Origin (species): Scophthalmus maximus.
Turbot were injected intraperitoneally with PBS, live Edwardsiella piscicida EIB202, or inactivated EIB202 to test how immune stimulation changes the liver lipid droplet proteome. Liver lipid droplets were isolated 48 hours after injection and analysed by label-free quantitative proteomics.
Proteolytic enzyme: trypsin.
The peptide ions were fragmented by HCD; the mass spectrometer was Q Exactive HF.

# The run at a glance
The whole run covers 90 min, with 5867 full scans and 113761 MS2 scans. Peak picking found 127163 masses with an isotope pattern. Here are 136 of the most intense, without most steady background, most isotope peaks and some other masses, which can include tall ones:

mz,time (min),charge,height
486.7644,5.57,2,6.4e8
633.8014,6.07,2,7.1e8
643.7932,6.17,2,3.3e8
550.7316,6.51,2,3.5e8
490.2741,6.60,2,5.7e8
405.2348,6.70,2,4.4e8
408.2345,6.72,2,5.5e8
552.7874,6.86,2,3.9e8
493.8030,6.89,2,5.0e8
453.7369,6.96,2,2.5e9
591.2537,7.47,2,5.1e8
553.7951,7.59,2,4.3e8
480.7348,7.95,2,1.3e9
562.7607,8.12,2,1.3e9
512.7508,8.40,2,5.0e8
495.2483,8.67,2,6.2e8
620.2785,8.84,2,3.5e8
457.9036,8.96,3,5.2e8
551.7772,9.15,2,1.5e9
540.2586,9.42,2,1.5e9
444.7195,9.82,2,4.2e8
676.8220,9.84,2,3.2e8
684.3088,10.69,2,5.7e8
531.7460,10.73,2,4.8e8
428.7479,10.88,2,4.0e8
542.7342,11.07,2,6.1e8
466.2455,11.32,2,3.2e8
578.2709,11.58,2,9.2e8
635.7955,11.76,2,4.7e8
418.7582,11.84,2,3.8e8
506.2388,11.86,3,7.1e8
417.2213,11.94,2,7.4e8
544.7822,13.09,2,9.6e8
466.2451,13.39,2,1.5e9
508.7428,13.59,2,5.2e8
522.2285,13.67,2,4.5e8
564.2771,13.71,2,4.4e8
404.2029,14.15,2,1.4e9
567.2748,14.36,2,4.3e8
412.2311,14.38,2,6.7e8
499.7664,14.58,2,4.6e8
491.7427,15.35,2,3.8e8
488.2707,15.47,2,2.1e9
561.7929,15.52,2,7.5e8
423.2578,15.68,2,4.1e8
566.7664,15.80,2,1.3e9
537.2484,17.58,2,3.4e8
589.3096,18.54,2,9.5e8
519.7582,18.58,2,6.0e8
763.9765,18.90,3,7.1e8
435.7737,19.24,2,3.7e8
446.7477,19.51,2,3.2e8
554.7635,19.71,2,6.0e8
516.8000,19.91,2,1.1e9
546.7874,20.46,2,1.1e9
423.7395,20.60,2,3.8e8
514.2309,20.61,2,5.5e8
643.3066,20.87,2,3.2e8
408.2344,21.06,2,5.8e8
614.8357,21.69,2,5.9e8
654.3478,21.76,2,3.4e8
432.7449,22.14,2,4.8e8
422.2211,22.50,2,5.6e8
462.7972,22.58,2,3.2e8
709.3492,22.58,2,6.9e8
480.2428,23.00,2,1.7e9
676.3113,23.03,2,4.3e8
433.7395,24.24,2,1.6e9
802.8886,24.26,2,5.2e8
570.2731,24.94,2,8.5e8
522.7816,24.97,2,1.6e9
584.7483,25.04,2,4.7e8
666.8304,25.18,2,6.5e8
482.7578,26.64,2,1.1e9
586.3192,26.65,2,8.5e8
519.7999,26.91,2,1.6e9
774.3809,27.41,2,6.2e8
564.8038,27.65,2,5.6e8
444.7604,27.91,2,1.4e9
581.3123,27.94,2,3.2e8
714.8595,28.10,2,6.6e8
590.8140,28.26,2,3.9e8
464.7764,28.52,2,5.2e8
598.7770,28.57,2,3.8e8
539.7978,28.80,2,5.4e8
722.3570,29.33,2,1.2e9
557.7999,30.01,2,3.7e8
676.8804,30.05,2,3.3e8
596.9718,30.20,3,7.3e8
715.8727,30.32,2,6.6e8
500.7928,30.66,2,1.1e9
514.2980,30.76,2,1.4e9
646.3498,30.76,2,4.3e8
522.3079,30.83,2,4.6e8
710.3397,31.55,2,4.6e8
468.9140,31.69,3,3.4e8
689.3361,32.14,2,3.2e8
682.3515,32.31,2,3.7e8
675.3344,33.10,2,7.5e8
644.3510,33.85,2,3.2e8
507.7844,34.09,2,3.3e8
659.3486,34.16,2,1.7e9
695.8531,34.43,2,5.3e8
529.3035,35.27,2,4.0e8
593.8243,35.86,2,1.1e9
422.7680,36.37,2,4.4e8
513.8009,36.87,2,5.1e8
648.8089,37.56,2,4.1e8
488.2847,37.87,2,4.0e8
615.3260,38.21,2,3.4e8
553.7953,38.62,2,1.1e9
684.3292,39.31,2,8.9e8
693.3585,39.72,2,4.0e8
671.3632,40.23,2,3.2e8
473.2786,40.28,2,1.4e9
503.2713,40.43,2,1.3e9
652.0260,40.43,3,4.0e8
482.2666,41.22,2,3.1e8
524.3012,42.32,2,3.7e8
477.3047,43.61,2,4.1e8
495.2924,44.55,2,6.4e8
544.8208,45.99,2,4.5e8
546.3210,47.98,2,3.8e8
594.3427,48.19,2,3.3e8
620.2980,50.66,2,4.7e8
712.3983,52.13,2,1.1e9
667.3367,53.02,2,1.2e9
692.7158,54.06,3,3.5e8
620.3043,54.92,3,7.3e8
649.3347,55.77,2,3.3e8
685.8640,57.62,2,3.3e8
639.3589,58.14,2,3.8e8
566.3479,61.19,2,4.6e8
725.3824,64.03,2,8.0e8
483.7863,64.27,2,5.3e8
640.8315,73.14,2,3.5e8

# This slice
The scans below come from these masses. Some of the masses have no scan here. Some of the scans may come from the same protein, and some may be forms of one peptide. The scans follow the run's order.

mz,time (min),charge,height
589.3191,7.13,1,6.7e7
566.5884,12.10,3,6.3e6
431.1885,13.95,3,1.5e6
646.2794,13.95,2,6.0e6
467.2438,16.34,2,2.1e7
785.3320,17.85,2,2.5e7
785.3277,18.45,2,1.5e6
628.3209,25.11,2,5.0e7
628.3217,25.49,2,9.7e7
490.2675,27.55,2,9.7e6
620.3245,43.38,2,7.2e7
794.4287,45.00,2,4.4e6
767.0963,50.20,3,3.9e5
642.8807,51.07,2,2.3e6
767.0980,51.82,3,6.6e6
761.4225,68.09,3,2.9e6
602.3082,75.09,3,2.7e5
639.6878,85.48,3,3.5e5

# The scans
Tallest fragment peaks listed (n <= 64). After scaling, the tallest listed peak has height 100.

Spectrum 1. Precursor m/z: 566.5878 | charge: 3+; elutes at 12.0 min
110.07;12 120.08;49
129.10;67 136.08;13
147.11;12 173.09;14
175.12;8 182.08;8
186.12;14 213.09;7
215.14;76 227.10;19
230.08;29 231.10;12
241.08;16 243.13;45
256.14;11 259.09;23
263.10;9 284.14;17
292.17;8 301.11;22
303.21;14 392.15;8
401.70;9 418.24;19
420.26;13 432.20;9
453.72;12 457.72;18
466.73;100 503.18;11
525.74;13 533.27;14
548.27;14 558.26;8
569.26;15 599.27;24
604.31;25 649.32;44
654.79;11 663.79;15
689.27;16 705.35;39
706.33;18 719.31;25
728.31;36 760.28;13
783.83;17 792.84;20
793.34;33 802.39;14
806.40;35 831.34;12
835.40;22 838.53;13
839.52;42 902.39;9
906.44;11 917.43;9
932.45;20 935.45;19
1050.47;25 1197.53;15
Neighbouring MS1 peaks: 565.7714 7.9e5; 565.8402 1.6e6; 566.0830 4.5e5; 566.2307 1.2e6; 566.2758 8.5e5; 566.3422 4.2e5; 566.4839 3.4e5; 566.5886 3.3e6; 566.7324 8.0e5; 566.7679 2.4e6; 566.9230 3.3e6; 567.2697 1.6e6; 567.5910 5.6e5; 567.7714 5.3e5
Candidate sequences:
* LEEEFDETTADDRK, 99%
Source protein: Cellular retinoic acid-binding protein 1 (FABP3, A0A2U9CZ00)
Annotated peaks:
120.08	imm F
129.10	y1-H2O
147.11	y1
173.09	internal-TA
213.09	internal-ET-H2O
215.14	a2
231.10	internal-ET
241.08	internal-EE-H2O
243.13	b2
259.09	internal-EE
263.10	internal-FD
303.21	y2
392.15	internal-EFD
418.24	y3
525.74	y9^2
533.27	y4
599.27	y10^2
604.31	y5
654.79	y11-H2O^2
663.79	y11^2
705.35	y6
719.31	y12-H2O^2
728.31	y12^2
783.83	y13-H2O^2
792.84	y13^2
793.34	y13^2 isotope
806.40	y7
917.43	y8-H2O
935.45	y8
1050.47	y9
1197.53	y10

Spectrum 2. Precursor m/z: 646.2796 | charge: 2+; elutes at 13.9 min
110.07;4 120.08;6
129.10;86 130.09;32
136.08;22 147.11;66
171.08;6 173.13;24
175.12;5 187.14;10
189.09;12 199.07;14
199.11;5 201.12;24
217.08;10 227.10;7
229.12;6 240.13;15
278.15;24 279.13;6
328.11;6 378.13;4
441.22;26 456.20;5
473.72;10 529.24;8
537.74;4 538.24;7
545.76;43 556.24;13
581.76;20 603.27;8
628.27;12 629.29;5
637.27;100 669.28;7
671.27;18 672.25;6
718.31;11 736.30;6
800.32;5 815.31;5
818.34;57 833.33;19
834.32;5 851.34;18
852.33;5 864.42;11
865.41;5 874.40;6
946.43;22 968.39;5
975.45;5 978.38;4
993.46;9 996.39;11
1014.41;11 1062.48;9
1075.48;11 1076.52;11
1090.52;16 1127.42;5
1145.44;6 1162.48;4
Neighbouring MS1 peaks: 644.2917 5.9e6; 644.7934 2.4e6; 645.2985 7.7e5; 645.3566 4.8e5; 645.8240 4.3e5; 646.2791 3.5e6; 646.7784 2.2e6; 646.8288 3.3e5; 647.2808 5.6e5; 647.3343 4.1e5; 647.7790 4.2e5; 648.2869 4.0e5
Candidate sequences:
* ESEKFDDYMK, 99%
Source protein: Cellular retinoic acid-binding protein 1 (FABP3, A0A2U9CZ00)
Annotated peaks:
120.08	imm F
129.10	y1-H2O
130.09	y1-NH3
136.08	imm Y
147.11	y1
189.09	a2
199.07	b2-H2O
217.08	b2
278.15	y2
328.11	b3-H2O
378.13	internal-FDD
441.22	y3
456.20	b4-H2O
473.72	y7^2
529.24	y8-H2O^2
538.24	y8^2
556.24	y4
581.76	y9^2
603.27	b5-H2O
637.27	precursor-H2O^2
671.27	y5
718.31	b6-H2O
818.34	y6
833.33	b7-H2O
851.34	b7
946.43	y7
996.39	b8-H2O
1014.41	b8
1075.48	y8
1145.44	b9

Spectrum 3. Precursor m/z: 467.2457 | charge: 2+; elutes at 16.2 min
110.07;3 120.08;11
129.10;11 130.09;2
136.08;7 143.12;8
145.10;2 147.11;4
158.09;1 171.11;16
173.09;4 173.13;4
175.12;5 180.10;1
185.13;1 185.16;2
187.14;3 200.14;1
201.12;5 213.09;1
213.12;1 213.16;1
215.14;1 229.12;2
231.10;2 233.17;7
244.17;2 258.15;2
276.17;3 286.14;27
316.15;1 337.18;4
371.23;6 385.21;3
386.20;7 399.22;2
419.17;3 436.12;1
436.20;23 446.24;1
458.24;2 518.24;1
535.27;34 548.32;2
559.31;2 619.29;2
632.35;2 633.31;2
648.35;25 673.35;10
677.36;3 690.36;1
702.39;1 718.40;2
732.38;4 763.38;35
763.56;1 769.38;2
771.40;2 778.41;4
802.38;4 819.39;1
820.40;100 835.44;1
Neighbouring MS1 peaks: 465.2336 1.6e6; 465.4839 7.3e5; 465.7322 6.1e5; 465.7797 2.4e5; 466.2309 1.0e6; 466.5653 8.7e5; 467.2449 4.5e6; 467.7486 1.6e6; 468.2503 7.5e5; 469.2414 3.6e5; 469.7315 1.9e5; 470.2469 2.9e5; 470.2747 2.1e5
Candidate sequences:
* IGDLVC[Carbamidomethyl]TR, 99%
Source protein: Cellular retinoic acid-binding protein 1 (FABP3, A0A2U9CZ00)
Annotated peaks:
143.12	a2
158.09	y1-NH3
171.11	b2
175.12	y1
185.16	internal-LV-CO
201.12	internal-DL-CO
213.16	internal-LV
229.12	internal-DL
258.15	a3
276.17	y2
286.14	b3
371.23	a4
385.21	internal-GDLV
399.22	b4
419.17	y3-NH3
436.20	y3
458.24	precursor-H2O^2
518.24	y4-NH3
535.27	y4
648.35	y5
763.38	y6
820.40	y7

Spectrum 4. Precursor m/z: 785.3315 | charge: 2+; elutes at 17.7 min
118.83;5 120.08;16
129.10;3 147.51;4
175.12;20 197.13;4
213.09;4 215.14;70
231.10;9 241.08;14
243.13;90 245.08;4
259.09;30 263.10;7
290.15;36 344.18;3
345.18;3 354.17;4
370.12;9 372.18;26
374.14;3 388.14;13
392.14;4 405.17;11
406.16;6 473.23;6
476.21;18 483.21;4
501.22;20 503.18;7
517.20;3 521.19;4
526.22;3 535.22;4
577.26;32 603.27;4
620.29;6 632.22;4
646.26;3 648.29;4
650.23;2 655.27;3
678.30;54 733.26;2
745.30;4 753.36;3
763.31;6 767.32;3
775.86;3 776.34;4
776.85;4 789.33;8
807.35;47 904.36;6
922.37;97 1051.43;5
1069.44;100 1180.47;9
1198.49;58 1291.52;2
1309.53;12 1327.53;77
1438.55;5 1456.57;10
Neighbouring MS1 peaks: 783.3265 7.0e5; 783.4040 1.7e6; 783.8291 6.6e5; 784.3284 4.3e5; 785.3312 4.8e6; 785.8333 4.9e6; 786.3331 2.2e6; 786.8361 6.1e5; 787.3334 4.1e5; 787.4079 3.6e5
Relative to scan 1, the neutral mass is about 128.09 Da lighter. Shared peaks include scan 1's b2. Moved by the same mass: that scan's y2 to 175.12 (y1 here), y3 to 290.15 (y2 here), y4 to 405.17 (y3 here), y5 to 476.21 (y4 here), y6 to 577.26 (y5 here).
Candidate sequences:
* LEEEFDETTADDR, 99%
Source protein: Cellular retinoic acid-binding protein 1 (FABP3, A0A2U9CZ00)
Annotated peaks:
120.08	imm F
175.12	y1
213.09	internal-ET-H2O
215.14	a2
231.10	internal-ET
241.08	internal-EE-H2O
243.13	b2
245.08	internal-DE
259.09	internal-EE
263.10	internal-FD
290.15	y2
344.18	a3
354.17	b3-H2O
372.18	b3
374.14	internal-EFD-H2O
392.14	internal-EFD
405.17	y3
406.16	internal-EEF
473.23	a4
476.21	y4
483.21	b4-H2O
501.22	b4
521.19	internal-EEFD
526.22	y9-H2O^2
577.26	y5
620.29	a5
648.29	b5
678.30	y6
745.30	b6-H2O
763.31	b6
789.33	y7-H2O
807.35	y7
904.36	y8-H2O
922.37	y8
1051.43	y9-H2O
1069.44	y9
1180.47	y10-H2O
1198.49	y10
1309.53	y11-H2O
1327.53	y11
1438.55	y12-H2O
1456.57	y12

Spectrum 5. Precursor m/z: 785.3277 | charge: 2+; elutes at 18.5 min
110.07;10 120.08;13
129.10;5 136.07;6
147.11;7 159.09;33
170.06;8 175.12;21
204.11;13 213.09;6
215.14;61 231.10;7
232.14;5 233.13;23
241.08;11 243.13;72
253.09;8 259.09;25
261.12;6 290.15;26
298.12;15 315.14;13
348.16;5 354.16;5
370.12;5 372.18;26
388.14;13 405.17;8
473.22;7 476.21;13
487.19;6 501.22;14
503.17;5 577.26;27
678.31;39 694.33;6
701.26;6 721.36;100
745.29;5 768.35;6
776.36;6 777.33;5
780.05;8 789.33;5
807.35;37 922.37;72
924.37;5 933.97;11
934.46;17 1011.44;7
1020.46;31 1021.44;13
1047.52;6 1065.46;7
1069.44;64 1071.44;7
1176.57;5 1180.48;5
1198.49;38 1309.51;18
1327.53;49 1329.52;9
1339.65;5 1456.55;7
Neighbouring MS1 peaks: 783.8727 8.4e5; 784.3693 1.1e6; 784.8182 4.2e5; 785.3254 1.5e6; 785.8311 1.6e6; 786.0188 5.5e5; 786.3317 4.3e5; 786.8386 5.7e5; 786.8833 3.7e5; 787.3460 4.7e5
The same precursor as scan 4. Shared peaks include scan 4's y4, y5, y6, y7, y8, y9, y10 and y11.
Candidate sequences:
* LEEEFDETTADDR, 99%
Source protein: Cellular retinoic acid-binding protein 1 (FABP3, A0A2U9CZ00)
Annotated peaks:
120.08	imm F
175.12	y1
213.09	internal-ET-H2O
215.14	a2
231.10	internal-ET
241.08	internal-EE-H2O
243.13	b2
259.09	internal-EE
290.15	y2
372.18	b3
405.17	y3
476.21	y4
501.22	b4
577.26	y5
678.31	y6
789.33	y7-H2O
807.35	y7
922.37	y8
1069.44	y9
1180.48	y10-H2O
1198.49	y10
1309.51	y11-H2O
1327.53	y11

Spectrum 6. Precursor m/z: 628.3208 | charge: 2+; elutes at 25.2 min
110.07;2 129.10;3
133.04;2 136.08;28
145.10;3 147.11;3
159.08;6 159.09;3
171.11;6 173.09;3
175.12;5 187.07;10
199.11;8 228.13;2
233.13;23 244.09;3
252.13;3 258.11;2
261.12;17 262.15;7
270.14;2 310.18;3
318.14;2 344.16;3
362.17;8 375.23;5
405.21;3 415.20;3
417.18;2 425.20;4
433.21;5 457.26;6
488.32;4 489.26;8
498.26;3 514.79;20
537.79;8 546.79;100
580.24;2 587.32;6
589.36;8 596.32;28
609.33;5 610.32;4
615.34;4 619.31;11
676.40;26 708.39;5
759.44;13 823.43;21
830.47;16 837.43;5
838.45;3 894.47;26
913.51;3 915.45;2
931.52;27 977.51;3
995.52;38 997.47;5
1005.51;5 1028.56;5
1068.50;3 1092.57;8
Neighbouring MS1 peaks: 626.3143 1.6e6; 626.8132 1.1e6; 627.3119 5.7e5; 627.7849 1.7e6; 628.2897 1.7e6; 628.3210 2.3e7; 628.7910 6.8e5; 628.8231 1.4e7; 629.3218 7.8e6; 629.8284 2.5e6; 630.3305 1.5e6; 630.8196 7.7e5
Candidate sequences:
* YPTAM[Oxidation]STLLSR, 99%
Source protein: Flavin-containing monooxygenase (SMAX5B_017607, A0A2U9C3Z0)
Annotated peaks:
136.08	imm Y
145.10	internal-TA-CO
171.11	internal-PT-CO
173.09	internal-TA
175.12	y1
199.11	internal-PT
233.13	a2
252.13	internal-PTA-H2O
261.12	b2
262.15	y2
270.14	internal-PTA
344.16	b3-H2O
362.17	b3
375.23	y3
405.21	a4
415.20	b4-H2O
417.18	internal-PTAM[Oxidation]
433.21	b4
488.32	y4
489.26	y9-H2O^2
498.26	y9^2
514.79	y10-CH4SO^2
537.79	y10-H2O^2
546.79	y10^2
580.24	b5
589.36	y5
596.32	precursor-CH4SO^2
619.31	precursor-H2O^2
676.40	y6
759.44	y7-CH4SO
823.43	y7
830.47	y8-CH4SO
894.47	y8
931.52	y9-CH4SO
977.51	y9-H2O
995.52	y9
1092.57	y10

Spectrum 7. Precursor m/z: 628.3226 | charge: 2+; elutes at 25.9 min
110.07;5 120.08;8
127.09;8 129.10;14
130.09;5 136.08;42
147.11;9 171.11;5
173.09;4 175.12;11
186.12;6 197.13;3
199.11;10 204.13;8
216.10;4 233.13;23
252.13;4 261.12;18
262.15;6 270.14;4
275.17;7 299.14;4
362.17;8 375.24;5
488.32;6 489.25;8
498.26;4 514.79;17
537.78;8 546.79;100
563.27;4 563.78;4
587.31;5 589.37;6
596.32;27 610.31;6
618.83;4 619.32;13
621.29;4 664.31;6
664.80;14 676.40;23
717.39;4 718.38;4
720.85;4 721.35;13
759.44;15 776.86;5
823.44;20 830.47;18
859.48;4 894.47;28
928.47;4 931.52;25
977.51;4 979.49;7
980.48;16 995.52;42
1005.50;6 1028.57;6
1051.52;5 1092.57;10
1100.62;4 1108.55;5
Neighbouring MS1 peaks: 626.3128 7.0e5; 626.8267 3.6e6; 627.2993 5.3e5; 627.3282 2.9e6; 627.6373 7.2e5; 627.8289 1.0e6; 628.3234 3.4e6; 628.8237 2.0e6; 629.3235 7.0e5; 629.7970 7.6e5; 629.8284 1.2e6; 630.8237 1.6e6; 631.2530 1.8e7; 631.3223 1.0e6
The same precursor as scan 6. The peaks in common include scan 6's y5, y6, y7, y8, y9, y9^2, y10 and y10^2.
Candidate sequences:
* YPTAM[Oxidation]STLLSR, 99%
Source protein: Flavin-containing monooxygenase (SMAX5B_017607, A0A2U9C3Z0)
Annotated peaks:
136.08	imm Y
171.11	internal-PT-CO
173.09	internal-TA
175.12	y1
199.11	internal-PT
233.13	a2
252.13	internal-PTA-H2O
261.12	b2
262.15	y2
270.14	internal-PTA
362.17	b3
375.24	y3
488.32	y4
489.25	y9-H2O^2
498.26	y9^2
514.79	y10-CH4SO^2
537.78	y10-H2O^2
546.79	y10^2
589.37	y5
596.32	precursor-CH4SO^2
619.32	precursor-H2O^2
676.40	y6
759.44	y7-CH4SO
823.44	y7
830.47	y8-CH4SO
894.47	y8
931.52	y9-CH4SO
977.51	y9-H2O
995.52	y9
1028.57	y10-CH4SO
1092.57	y10

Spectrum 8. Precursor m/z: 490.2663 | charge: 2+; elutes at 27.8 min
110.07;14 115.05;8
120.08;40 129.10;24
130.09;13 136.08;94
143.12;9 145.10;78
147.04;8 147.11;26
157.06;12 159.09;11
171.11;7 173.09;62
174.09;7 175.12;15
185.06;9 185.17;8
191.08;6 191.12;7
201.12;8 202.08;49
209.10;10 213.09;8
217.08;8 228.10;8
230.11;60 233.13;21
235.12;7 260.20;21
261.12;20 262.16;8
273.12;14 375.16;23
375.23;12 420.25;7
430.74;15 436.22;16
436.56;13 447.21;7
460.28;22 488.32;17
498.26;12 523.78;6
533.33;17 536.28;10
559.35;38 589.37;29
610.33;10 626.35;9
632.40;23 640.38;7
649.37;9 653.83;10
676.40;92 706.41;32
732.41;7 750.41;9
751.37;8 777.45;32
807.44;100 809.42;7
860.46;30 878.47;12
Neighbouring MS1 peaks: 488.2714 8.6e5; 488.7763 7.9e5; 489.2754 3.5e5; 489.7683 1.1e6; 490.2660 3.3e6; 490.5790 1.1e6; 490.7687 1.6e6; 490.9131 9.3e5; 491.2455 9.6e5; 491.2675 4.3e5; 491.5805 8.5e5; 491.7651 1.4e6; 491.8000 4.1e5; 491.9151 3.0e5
Against scan 6, this peptide measures about 276.11 Da lighter. The peaks in common include that scan's y1, y2, y3, y4, y5 and y6.
Candidate sequences:
* TAMSTLLSR, 99%
Source protein: Flavin-containing monooxygenase (SMAX5B_017607, A0A2U9C3Z0)
Annotated peaks:
145.10	a2
173.09	b2
175.12	y1
262.16	y2
375.23	y3
430.74	y8-H2O^2
488.32	y4
589.37	y5
676.40	y6
807.44	y7
860.46	y8-H2O
878.47	y8
Probable second peptide in the scan: SNAFVAELK/2 at m/z 489.77, with y1 147.11, b2 202.08, y2 260.20, b3 273.12, y4 460.28, y5 559.35, y6 706.41, y7 777.45

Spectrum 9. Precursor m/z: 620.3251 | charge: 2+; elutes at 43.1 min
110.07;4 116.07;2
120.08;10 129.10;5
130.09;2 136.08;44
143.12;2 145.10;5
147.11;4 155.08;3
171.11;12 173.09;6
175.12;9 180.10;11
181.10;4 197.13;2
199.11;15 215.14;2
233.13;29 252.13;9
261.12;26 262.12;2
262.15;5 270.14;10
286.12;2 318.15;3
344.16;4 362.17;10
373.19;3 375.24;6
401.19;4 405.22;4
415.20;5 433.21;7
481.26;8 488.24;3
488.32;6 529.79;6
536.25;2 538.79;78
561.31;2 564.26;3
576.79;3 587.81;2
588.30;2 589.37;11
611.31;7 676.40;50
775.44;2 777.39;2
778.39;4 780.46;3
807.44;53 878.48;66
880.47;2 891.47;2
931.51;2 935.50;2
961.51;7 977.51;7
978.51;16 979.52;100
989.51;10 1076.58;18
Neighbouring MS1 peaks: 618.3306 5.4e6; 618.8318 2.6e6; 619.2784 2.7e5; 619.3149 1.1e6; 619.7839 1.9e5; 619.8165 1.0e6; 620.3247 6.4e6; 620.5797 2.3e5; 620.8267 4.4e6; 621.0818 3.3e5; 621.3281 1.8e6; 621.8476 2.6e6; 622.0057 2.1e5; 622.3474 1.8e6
Against scan 6, this peptide measures about 15.99 Da lighter. Shared peaks include scan 6's b3, b4, y1, y2, y3, y4, y5 and y6. Shifted by that mass, divided by the ion's charge: scan 6's y7 to 807.44, y8 to 878.48, y9 to 979.52, y10 to 1076.58, y10^2 to 538.79.
Candidate sequences:
* YPTAMSTLLSR, 99%
Source protein: Flavin-containing monooxygenase (SMAX5B_017607, A0A2U9C3Z0)
Annotated peaks:
136.08	imm Y
145.10	internal-TA-CO
155.08	internal-TA-H2O
171.11	internal-PT-CO
173.09	internal-TA
175.12	y1
181.10	internal-PT-H2O
199.11	internal-PT
215.14	internal-TL
233.13	a2
252.13	internal-PTA-H2O
261.12	b2
262.15	y2
270.14	internal-PTA
344.16	b3-H2O
362.17	b3
375.24	y3
401.19	internal-PTAM
405.22	a4
415.20	b4-H2O
433.21	b4
481.26	y9-H2O^2
488.32	y4
529.79	y10-H2O^2
538.79	y10^2
589.37	y5
611.31	precursor-H2O^2
676.40	y6
807.44	y7
878.48	y8
961.51	y9-H2O
979.52	y9
1076.58	y10

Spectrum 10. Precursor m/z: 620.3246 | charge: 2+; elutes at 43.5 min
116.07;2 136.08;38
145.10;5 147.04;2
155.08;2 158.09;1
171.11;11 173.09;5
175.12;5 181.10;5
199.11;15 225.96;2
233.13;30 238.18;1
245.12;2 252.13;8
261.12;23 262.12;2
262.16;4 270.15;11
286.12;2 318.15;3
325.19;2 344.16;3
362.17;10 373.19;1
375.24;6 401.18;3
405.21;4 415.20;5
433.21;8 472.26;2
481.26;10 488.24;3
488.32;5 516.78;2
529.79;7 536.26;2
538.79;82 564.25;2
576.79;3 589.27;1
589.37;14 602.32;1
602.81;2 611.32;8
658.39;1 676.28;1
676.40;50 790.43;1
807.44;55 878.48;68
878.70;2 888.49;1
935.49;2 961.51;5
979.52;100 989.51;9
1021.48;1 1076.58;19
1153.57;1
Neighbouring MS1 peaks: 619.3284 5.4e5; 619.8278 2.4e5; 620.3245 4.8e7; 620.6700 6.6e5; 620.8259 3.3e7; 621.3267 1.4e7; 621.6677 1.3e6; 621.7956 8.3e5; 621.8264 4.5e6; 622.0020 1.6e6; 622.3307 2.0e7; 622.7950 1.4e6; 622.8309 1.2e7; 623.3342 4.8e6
The same precursor as scan 9 and at about the same time. Shared peaks include that scan's y4, y5, y6, y7, y8, y9, y10 and y10^2.
Candidate sequences:
* YPTAMSTLLSR, 99%
Source protein: Flavin-containing monooxygenase (SMAX5B_017607, A0A2U9C3Z0)
Annotated peaks:
136.08	imm Y
145.10	internal-TA-CO
155.08	internal-TA-H2O
158.09	y1-NH3
171.11	internal-PT-CO
173.09	internal-TA
175.12	y1
181.10	internal-PT-H2O
199.11	internal-PT
233.13	a2
245.12	y2-NH3
252.13	internal-PTA-H2O
261.12	b2
270.15	internal-PTA
344.16	b3-H2O
362.17	b3
375.24	y3
401.18	internal-PTAM
405.21	a4
415.20	b4-H2O
433.21	b4
481.26	y9-H2O^2
488.32	y4
529.79	y10-H2O^2
536.26	a5
538.79	y10^2
564.25	b5
589.37	y5
611.32	precursor-H2O^2
658.39	y6-H2O
676.40	y6
807.44	y7
878.48	y8
961.51	y9-H2O
979.52	y9
1076.58	y10

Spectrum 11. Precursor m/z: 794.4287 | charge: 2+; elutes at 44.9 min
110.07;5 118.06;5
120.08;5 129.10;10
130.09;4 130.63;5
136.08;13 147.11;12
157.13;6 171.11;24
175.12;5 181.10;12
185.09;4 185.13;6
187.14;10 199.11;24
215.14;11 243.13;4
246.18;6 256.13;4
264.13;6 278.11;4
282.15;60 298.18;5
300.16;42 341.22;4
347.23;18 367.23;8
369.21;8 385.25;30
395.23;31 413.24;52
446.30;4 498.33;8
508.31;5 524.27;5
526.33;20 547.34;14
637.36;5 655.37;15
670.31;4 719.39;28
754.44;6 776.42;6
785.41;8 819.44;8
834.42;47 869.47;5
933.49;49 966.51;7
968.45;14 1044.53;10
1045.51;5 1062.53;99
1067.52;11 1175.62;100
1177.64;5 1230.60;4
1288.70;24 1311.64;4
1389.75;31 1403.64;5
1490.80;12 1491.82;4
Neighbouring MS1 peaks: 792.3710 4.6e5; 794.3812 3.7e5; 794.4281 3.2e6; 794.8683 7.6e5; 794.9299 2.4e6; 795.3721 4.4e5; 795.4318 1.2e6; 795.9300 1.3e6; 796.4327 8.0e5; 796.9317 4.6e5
Candidate sequences:
* PTTIIEVDGDTVTVK, 99%
Source protein: Cellular retinoic acid-binding protein 1 (FABP3, A0A2U9CZ00)
Annotated peaks:
129.10	y1-H2O
130.09	y1-NH3
147.11	y1
171.11	a2
181.10	b2-H2O
187.14	internal-TI-CO
199.11	b2
215.14	internal-TI
243.13	internal-IE
246.18	y2
282.15	b3-H2O
300.16	b3
347.23	y3
385.25	a4
395.23	b4-H2O
413.24	b4
446.30	y4
498.33	a5
508.31	b5-H2O
526.33	b5
547.34	y5
637.36	b6-H2O
655.37	b6
719.39	y7
754.44	b7
834.42	y8
869.47	b8
933.49	y9
1044.53	y10-H2O
1045.51	y10-NH3
1062.53	y10
1175.62	y11
1288.70	y12
1389.75	y13
1490.80	y14

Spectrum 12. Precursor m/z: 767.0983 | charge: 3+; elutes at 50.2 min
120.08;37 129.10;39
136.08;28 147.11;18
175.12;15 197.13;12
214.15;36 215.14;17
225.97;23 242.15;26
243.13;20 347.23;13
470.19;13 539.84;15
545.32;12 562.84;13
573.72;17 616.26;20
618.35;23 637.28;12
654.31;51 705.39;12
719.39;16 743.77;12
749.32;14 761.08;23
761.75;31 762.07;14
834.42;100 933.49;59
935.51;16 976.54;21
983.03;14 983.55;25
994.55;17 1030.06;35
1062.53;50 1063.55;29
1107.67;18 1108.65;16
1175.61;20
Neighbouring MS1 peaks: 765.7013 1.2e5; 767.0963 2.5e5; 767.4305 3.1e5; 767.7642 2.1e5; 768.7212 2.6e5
Compared with scan 11, the neutral mass is about 711.43 Da heavier. Shared peaks include scan 11's y1, y3, y7, y8, y9, y10 and y11.
Candidate sequences:
* QLAGLTKPTTIIEVDGDTVTVK, 90%
Source protein: Cellular retinoic acid-binding protein 1 (FABP3, A0A2U9CZ00)
Annotated peaks:
129.10	y1-H2O
147.11	y1
214.15	a2
215.14	y4-NH3^2
242.15	b2
243.13	internal-IE
347.23	y3
562.84	b11^2
719.39	y7
761.08	precursor-H2O^3
834.42	y8
933.49	y9
994.55	b10-NH3
1062.53	y10
1175.61	y11

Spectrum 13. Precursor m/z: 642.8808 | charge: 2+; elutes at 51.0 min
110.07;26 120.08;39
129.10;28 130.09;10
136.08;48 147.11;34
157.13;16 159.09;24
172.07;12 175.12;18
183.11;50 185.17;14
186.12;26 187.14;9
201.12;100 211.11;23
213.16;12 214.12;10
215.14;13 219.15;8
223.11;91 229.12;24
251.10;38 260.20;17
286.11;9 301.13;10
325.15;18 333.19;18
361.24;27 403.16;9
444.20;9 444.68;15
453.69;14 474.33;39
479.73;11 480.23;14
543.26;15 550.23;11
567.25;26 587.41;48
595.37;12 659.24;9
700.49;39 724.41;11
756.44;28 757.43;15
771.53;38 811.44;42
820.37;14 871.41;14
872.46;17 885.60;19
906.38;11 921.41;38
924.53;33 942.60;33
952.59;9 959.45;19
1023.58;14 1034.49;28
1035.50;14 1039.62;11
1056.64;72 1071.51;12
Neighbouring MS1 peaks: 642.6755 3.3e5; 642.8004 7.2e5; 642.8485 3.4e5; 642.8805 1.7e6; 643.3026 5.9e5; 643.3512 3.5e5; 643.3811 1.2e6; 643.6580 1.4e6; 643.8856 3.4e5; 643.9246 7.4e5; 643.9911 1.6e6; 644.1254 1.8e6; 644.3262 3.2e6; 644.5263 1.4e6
Candidate sequences:
* EVNGNALILTLK, 99%
Source protein: Cellular retinoic acid-binding protein 1 (FABP3, A0A2U9CZ00)
Annotated peaks:
129.10	y1-H2O
130.09	y1-NH3
147.11	y1
172.07	internal-NG
186.12	internal-VN-CO
187.14	internal-LT-CO
201.12	a2
211.11	b2-H2O
214.12	internal-VN
215.14	internal-LT
229.12	b2
260.20	y2
286.11	internal-NGN
325.15	b3-H2O
361.24	y3
474.33	y4
567.25	b6-H2O
587.41	y5
700.49	y6
771.53	y7
942.60	y9
1039.62	y10-NH3
1056.64	y10

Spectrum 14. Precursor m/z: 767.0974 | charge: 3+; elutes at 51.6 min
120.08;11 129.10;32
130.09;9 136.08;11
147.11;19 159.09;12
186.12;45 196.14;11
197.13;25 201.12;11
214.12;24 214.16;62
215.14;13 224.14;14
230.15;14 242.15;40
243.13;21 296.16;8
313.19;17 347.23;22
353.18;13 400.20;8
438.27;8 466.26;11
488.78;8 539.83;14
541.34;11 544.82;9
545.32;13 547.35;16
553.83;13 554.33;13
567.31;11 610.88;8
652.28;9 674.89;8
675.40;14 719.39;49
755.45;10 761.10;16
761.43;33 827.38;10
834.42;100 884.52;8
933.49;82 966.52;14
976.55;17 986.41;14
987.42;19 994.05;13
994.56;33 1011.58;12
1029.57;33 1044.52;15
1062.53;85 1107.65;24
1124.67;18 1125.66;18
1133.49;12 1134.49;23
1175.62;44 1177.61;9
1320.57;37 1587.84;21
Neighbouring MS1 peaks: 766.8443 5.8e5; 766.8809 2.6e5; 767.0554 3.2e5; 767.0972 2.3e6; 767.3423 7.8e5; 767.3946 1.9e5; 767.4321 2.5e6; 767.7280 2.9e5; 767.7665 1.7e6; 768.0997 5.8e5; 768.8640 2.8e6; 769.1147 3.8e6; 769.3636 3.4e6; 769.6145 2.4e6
Same precursor as scan 12. Shared peaks include scan 12's b2, y1, y3, y7, y8, y9, y10 and y11.
Candidate sequences:
* QLAGLTKPTTIIEVDGDTVTVK, 99%
Source protein: Cellular retinoic acid-binding protein 1 (FABP3, A0A2U9CZ00)
Annotated peaks:
129.10	y1-H2O
130.09	y1-NH3
147.11	y1
201.12	internal-TV
214.16	a2
215.14	y4-NH3^2
224.14	b2-H2O
230.15	internal-TK
242.15	b2
243.13	internal-IE
296.16	b3-NH3
313.19	b3
347.23	y3
353.18	b4-NH3
466.26	b5-NH3
547.35	y5
553.83	b11-H2O^2
554.33	b11-NH3^2
567.31	b6-NH3
674.89	b13-H2O^2
675.40	b13-H2O^2 isotope
719.39	y7
761.10	precursor-H2O^3
761.43	precursor-NH3^3
834.42	y8
933.49	y9
994.05	y19^2
994.56	b10-NH3
1011.58	b10
1029.57	y20^2
1044.52	y10-H2O
1062.53	y10
1107.65	b11-NH3
1124.67	b11
1175.62	y11
1587.84	y15

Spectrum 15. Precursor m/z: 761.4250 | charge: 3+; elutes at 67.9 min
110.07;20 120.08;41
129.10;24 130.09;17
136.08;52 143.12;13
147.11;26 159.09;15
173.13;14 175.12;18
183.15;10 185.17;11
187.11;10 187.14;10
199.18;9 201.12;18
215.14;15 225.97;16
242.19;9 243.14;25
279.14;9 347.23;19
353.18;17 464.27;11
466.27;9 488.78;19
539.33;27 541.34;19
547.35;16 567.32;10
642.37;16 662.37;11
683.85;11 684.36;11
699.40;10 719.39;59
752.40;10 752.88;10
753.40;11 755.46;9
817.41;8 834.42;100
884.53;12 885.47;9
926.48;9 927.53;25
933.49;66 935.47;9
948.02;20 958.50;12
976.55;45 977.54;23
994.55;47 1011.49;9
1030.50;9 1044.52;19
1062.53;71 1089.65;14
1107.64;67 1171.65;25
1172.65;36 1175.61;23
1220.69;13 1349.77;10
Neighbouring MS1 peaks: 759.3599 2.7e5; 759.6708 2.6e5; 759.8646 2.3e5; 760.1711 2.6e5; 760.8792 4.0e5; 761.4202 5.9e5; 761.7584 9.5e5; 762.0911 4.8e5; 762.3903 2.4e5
Compared with scan 14, this peptide measures about 17.02 Da lighter. Shared peaks include scan 14's y1, y3, y5, y7, y8, y9, y10 and y11. Moved by the same mass: scan 14's b10 to 994.55, b11 to 1107.64.
Candidate sequences:
* [Gln->pyro-Glu]-QLAGLTKPTTIIEVDGDTVTVK, 99%
Source protein: Cellular retinoic acid-binding protein 1 (FABP3, A0A2U9CZ00)
Annotated peaks:
129.10	y1-H2O
130.09	y1-NH3
147.11	y1
173.13	internal-TV-CO
201.12	internal-TV
215.14	y4-NH3^2
243.14	internal-IE
279.14	b3-NH3
347.23	y3
353.18	b4
466.27	b5
488.78	b10-H2O^2
547.35	y5
567.32	b6
662.37	y6
719.39	y7
834.42	y8
933.49	y9
976.55	b10-H2O
977.54	b10-NH3
994.55	b10
1044.52	y10-H2O
1062.53	y10
1089.65	b11-H2O
1107.64	b11
1175.61	y11
1349.77	b13

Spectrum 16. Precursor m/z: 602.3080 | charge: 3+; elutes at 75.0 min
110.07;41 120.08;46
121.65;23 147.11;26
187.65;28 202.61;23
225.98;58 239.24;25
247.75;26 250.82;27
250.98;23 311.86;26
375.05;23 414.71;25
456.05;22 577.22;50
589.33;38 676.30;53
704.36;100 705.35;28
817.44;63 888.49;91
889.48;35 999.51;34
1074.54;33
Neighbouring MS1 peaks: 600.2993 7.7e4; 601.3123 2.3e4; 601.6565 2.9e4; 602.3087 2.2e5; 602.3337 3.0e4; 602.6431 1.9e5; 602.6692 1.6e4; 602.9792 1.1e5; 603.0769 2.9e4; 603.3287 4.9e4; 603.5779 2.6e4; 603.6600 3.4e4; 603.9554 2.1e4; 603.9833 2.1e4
Candidate sequences:
* SC[Carbamidomethyl]VTEVIQAIDNQLSK, 90%
Source protein: Conserved oligomeric Golgi complex subunit 2 (cog2, A0A8D3BC30)
Annotated peaks:
147.11	y1
577.22	b5
589.33	y5
676.30	b6
704.36	y6
817.44	y7
888.49	y8
999.51	y9-NH3

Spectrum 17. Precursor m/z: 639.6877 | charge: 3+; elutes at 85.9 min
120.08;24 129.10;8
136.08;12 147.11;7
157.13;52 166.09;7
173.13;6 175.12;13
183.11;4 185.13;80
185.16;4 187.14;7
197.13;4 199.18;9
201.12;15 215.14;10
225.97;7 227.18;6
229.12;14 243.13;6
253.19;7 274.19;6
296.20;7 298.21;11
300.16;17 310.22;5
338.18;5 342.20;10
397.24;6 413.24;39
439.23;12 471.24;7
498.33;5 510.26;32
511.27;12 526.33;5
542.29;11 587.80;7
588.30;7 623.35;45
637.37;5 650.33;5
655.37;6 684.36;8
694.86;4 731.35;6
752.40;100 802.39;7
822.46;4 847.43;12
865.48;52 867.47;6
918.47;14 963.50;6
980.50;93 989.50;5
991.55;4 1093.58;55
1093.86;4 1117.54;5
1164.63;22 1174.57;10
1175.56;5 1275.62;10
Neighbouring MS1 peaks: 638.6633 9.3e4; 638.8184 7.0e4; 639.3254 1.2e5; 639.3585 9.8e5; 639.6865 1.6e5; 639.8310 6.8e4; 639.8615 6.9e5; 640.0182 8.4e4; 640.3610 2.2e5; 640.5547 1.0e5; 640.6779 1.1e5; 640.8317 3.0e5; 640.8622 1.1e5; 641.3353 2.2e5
Candidate sequences:
* LSLTLITGGAAAYC[Carbamidomethyl]IHVR isolated at M+1, 90%
Source protein: Flavin-containing monooxygenase (SMAX5B_017607, A0A2U9C3Z0)
Annotated peaks:
136.08	imm Y
173.13	a2
175.12	y1
183.11	b2-H2O
201.12	b2
274.19	y2
296.20	b3-H2O
397.24	b4-H2O
587.80	y11^2
588.30	y11^2 isotope
684.36	y5
694.86	y13^2
847.43	y6
918.47	y7
989.50	y8
1117.54	y10
1174.57	y11
1275.62	y12

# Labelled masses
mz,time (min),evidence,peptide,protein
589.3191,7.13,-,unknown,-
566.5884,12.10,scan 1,LEEEFDETTADDRK,FABP3
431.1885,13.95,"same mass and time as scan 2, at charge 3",ESEKFDDYMK,FABP3
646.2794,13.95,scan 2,ESEKFDDYMK,FABP3
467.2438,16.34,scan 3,IGDLVC[Carbamidomethyl]TR,FABP3
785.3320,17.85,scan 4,LEEEFDETTADDR,FABP3
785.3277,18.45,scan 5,LEEEFDETTADDR,FABP3
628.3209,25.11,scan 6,YPTAM[Oxidation]STLLSR,Flavin-containing monooxygenase (A0A2U9C3Z0)
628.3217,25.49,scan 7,YPTAM[Oxidation]STLLSR,Flavin-containing monooxygenase (A0A2U9C3Z0)
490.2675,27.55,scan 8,TAMSTLLSR,Flavin-containing monooxygenase (A0A2U9C3Z0)
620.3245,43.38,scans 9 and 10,YPTAMSTLLSR,Flavin-containing monooxygenase (A0A2U9C3Z0)
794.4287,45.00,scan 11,PTTIIEVDGDTVTVK,FABP3
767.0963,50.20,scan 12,QLAGLTKPTTIIEVDGDTVTVK,FABP3
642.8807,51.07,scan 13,EVNGNALILTLK,FABP3
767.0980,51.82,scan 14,QLAGLTKPTTIIEVDGDTVTVK,FABP3
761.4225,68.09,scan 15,[Gln->pyro-Glu]-QLAGLTKPTTIIEVDGDTVTVK,FABP3
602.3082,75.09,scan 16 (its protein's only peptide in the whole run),SC[Carbamidomethyl]VTEVIQAIDNQLSK,cog2 (rests on one peptide)
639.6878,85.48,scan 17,LSLTLITGGAAAYC[Carbamidomethyl]IHVR isolated at M+1,Flavin-containing monooxygenase (A0A2U9C3Z0)

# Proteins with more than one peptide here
- Scans 1, 2, 3, 4, 5, 11, 12, 13, 14 and 15: 7 peptides of Cellular retinoic acid-binding protein 1 (FABP3, A0A2U9CZ00). These scans cover residues 13-22, 32-53, 67-80 and 108-127 of its 133 residues.
- Scans 6, 7, 8, 9, 10 and 17: 3 peptides of Flavin-containing monooxygenase (SMAX5B_017607, A0A2U9C3Z0). These scans cover residues 806-834 of its 840 residues.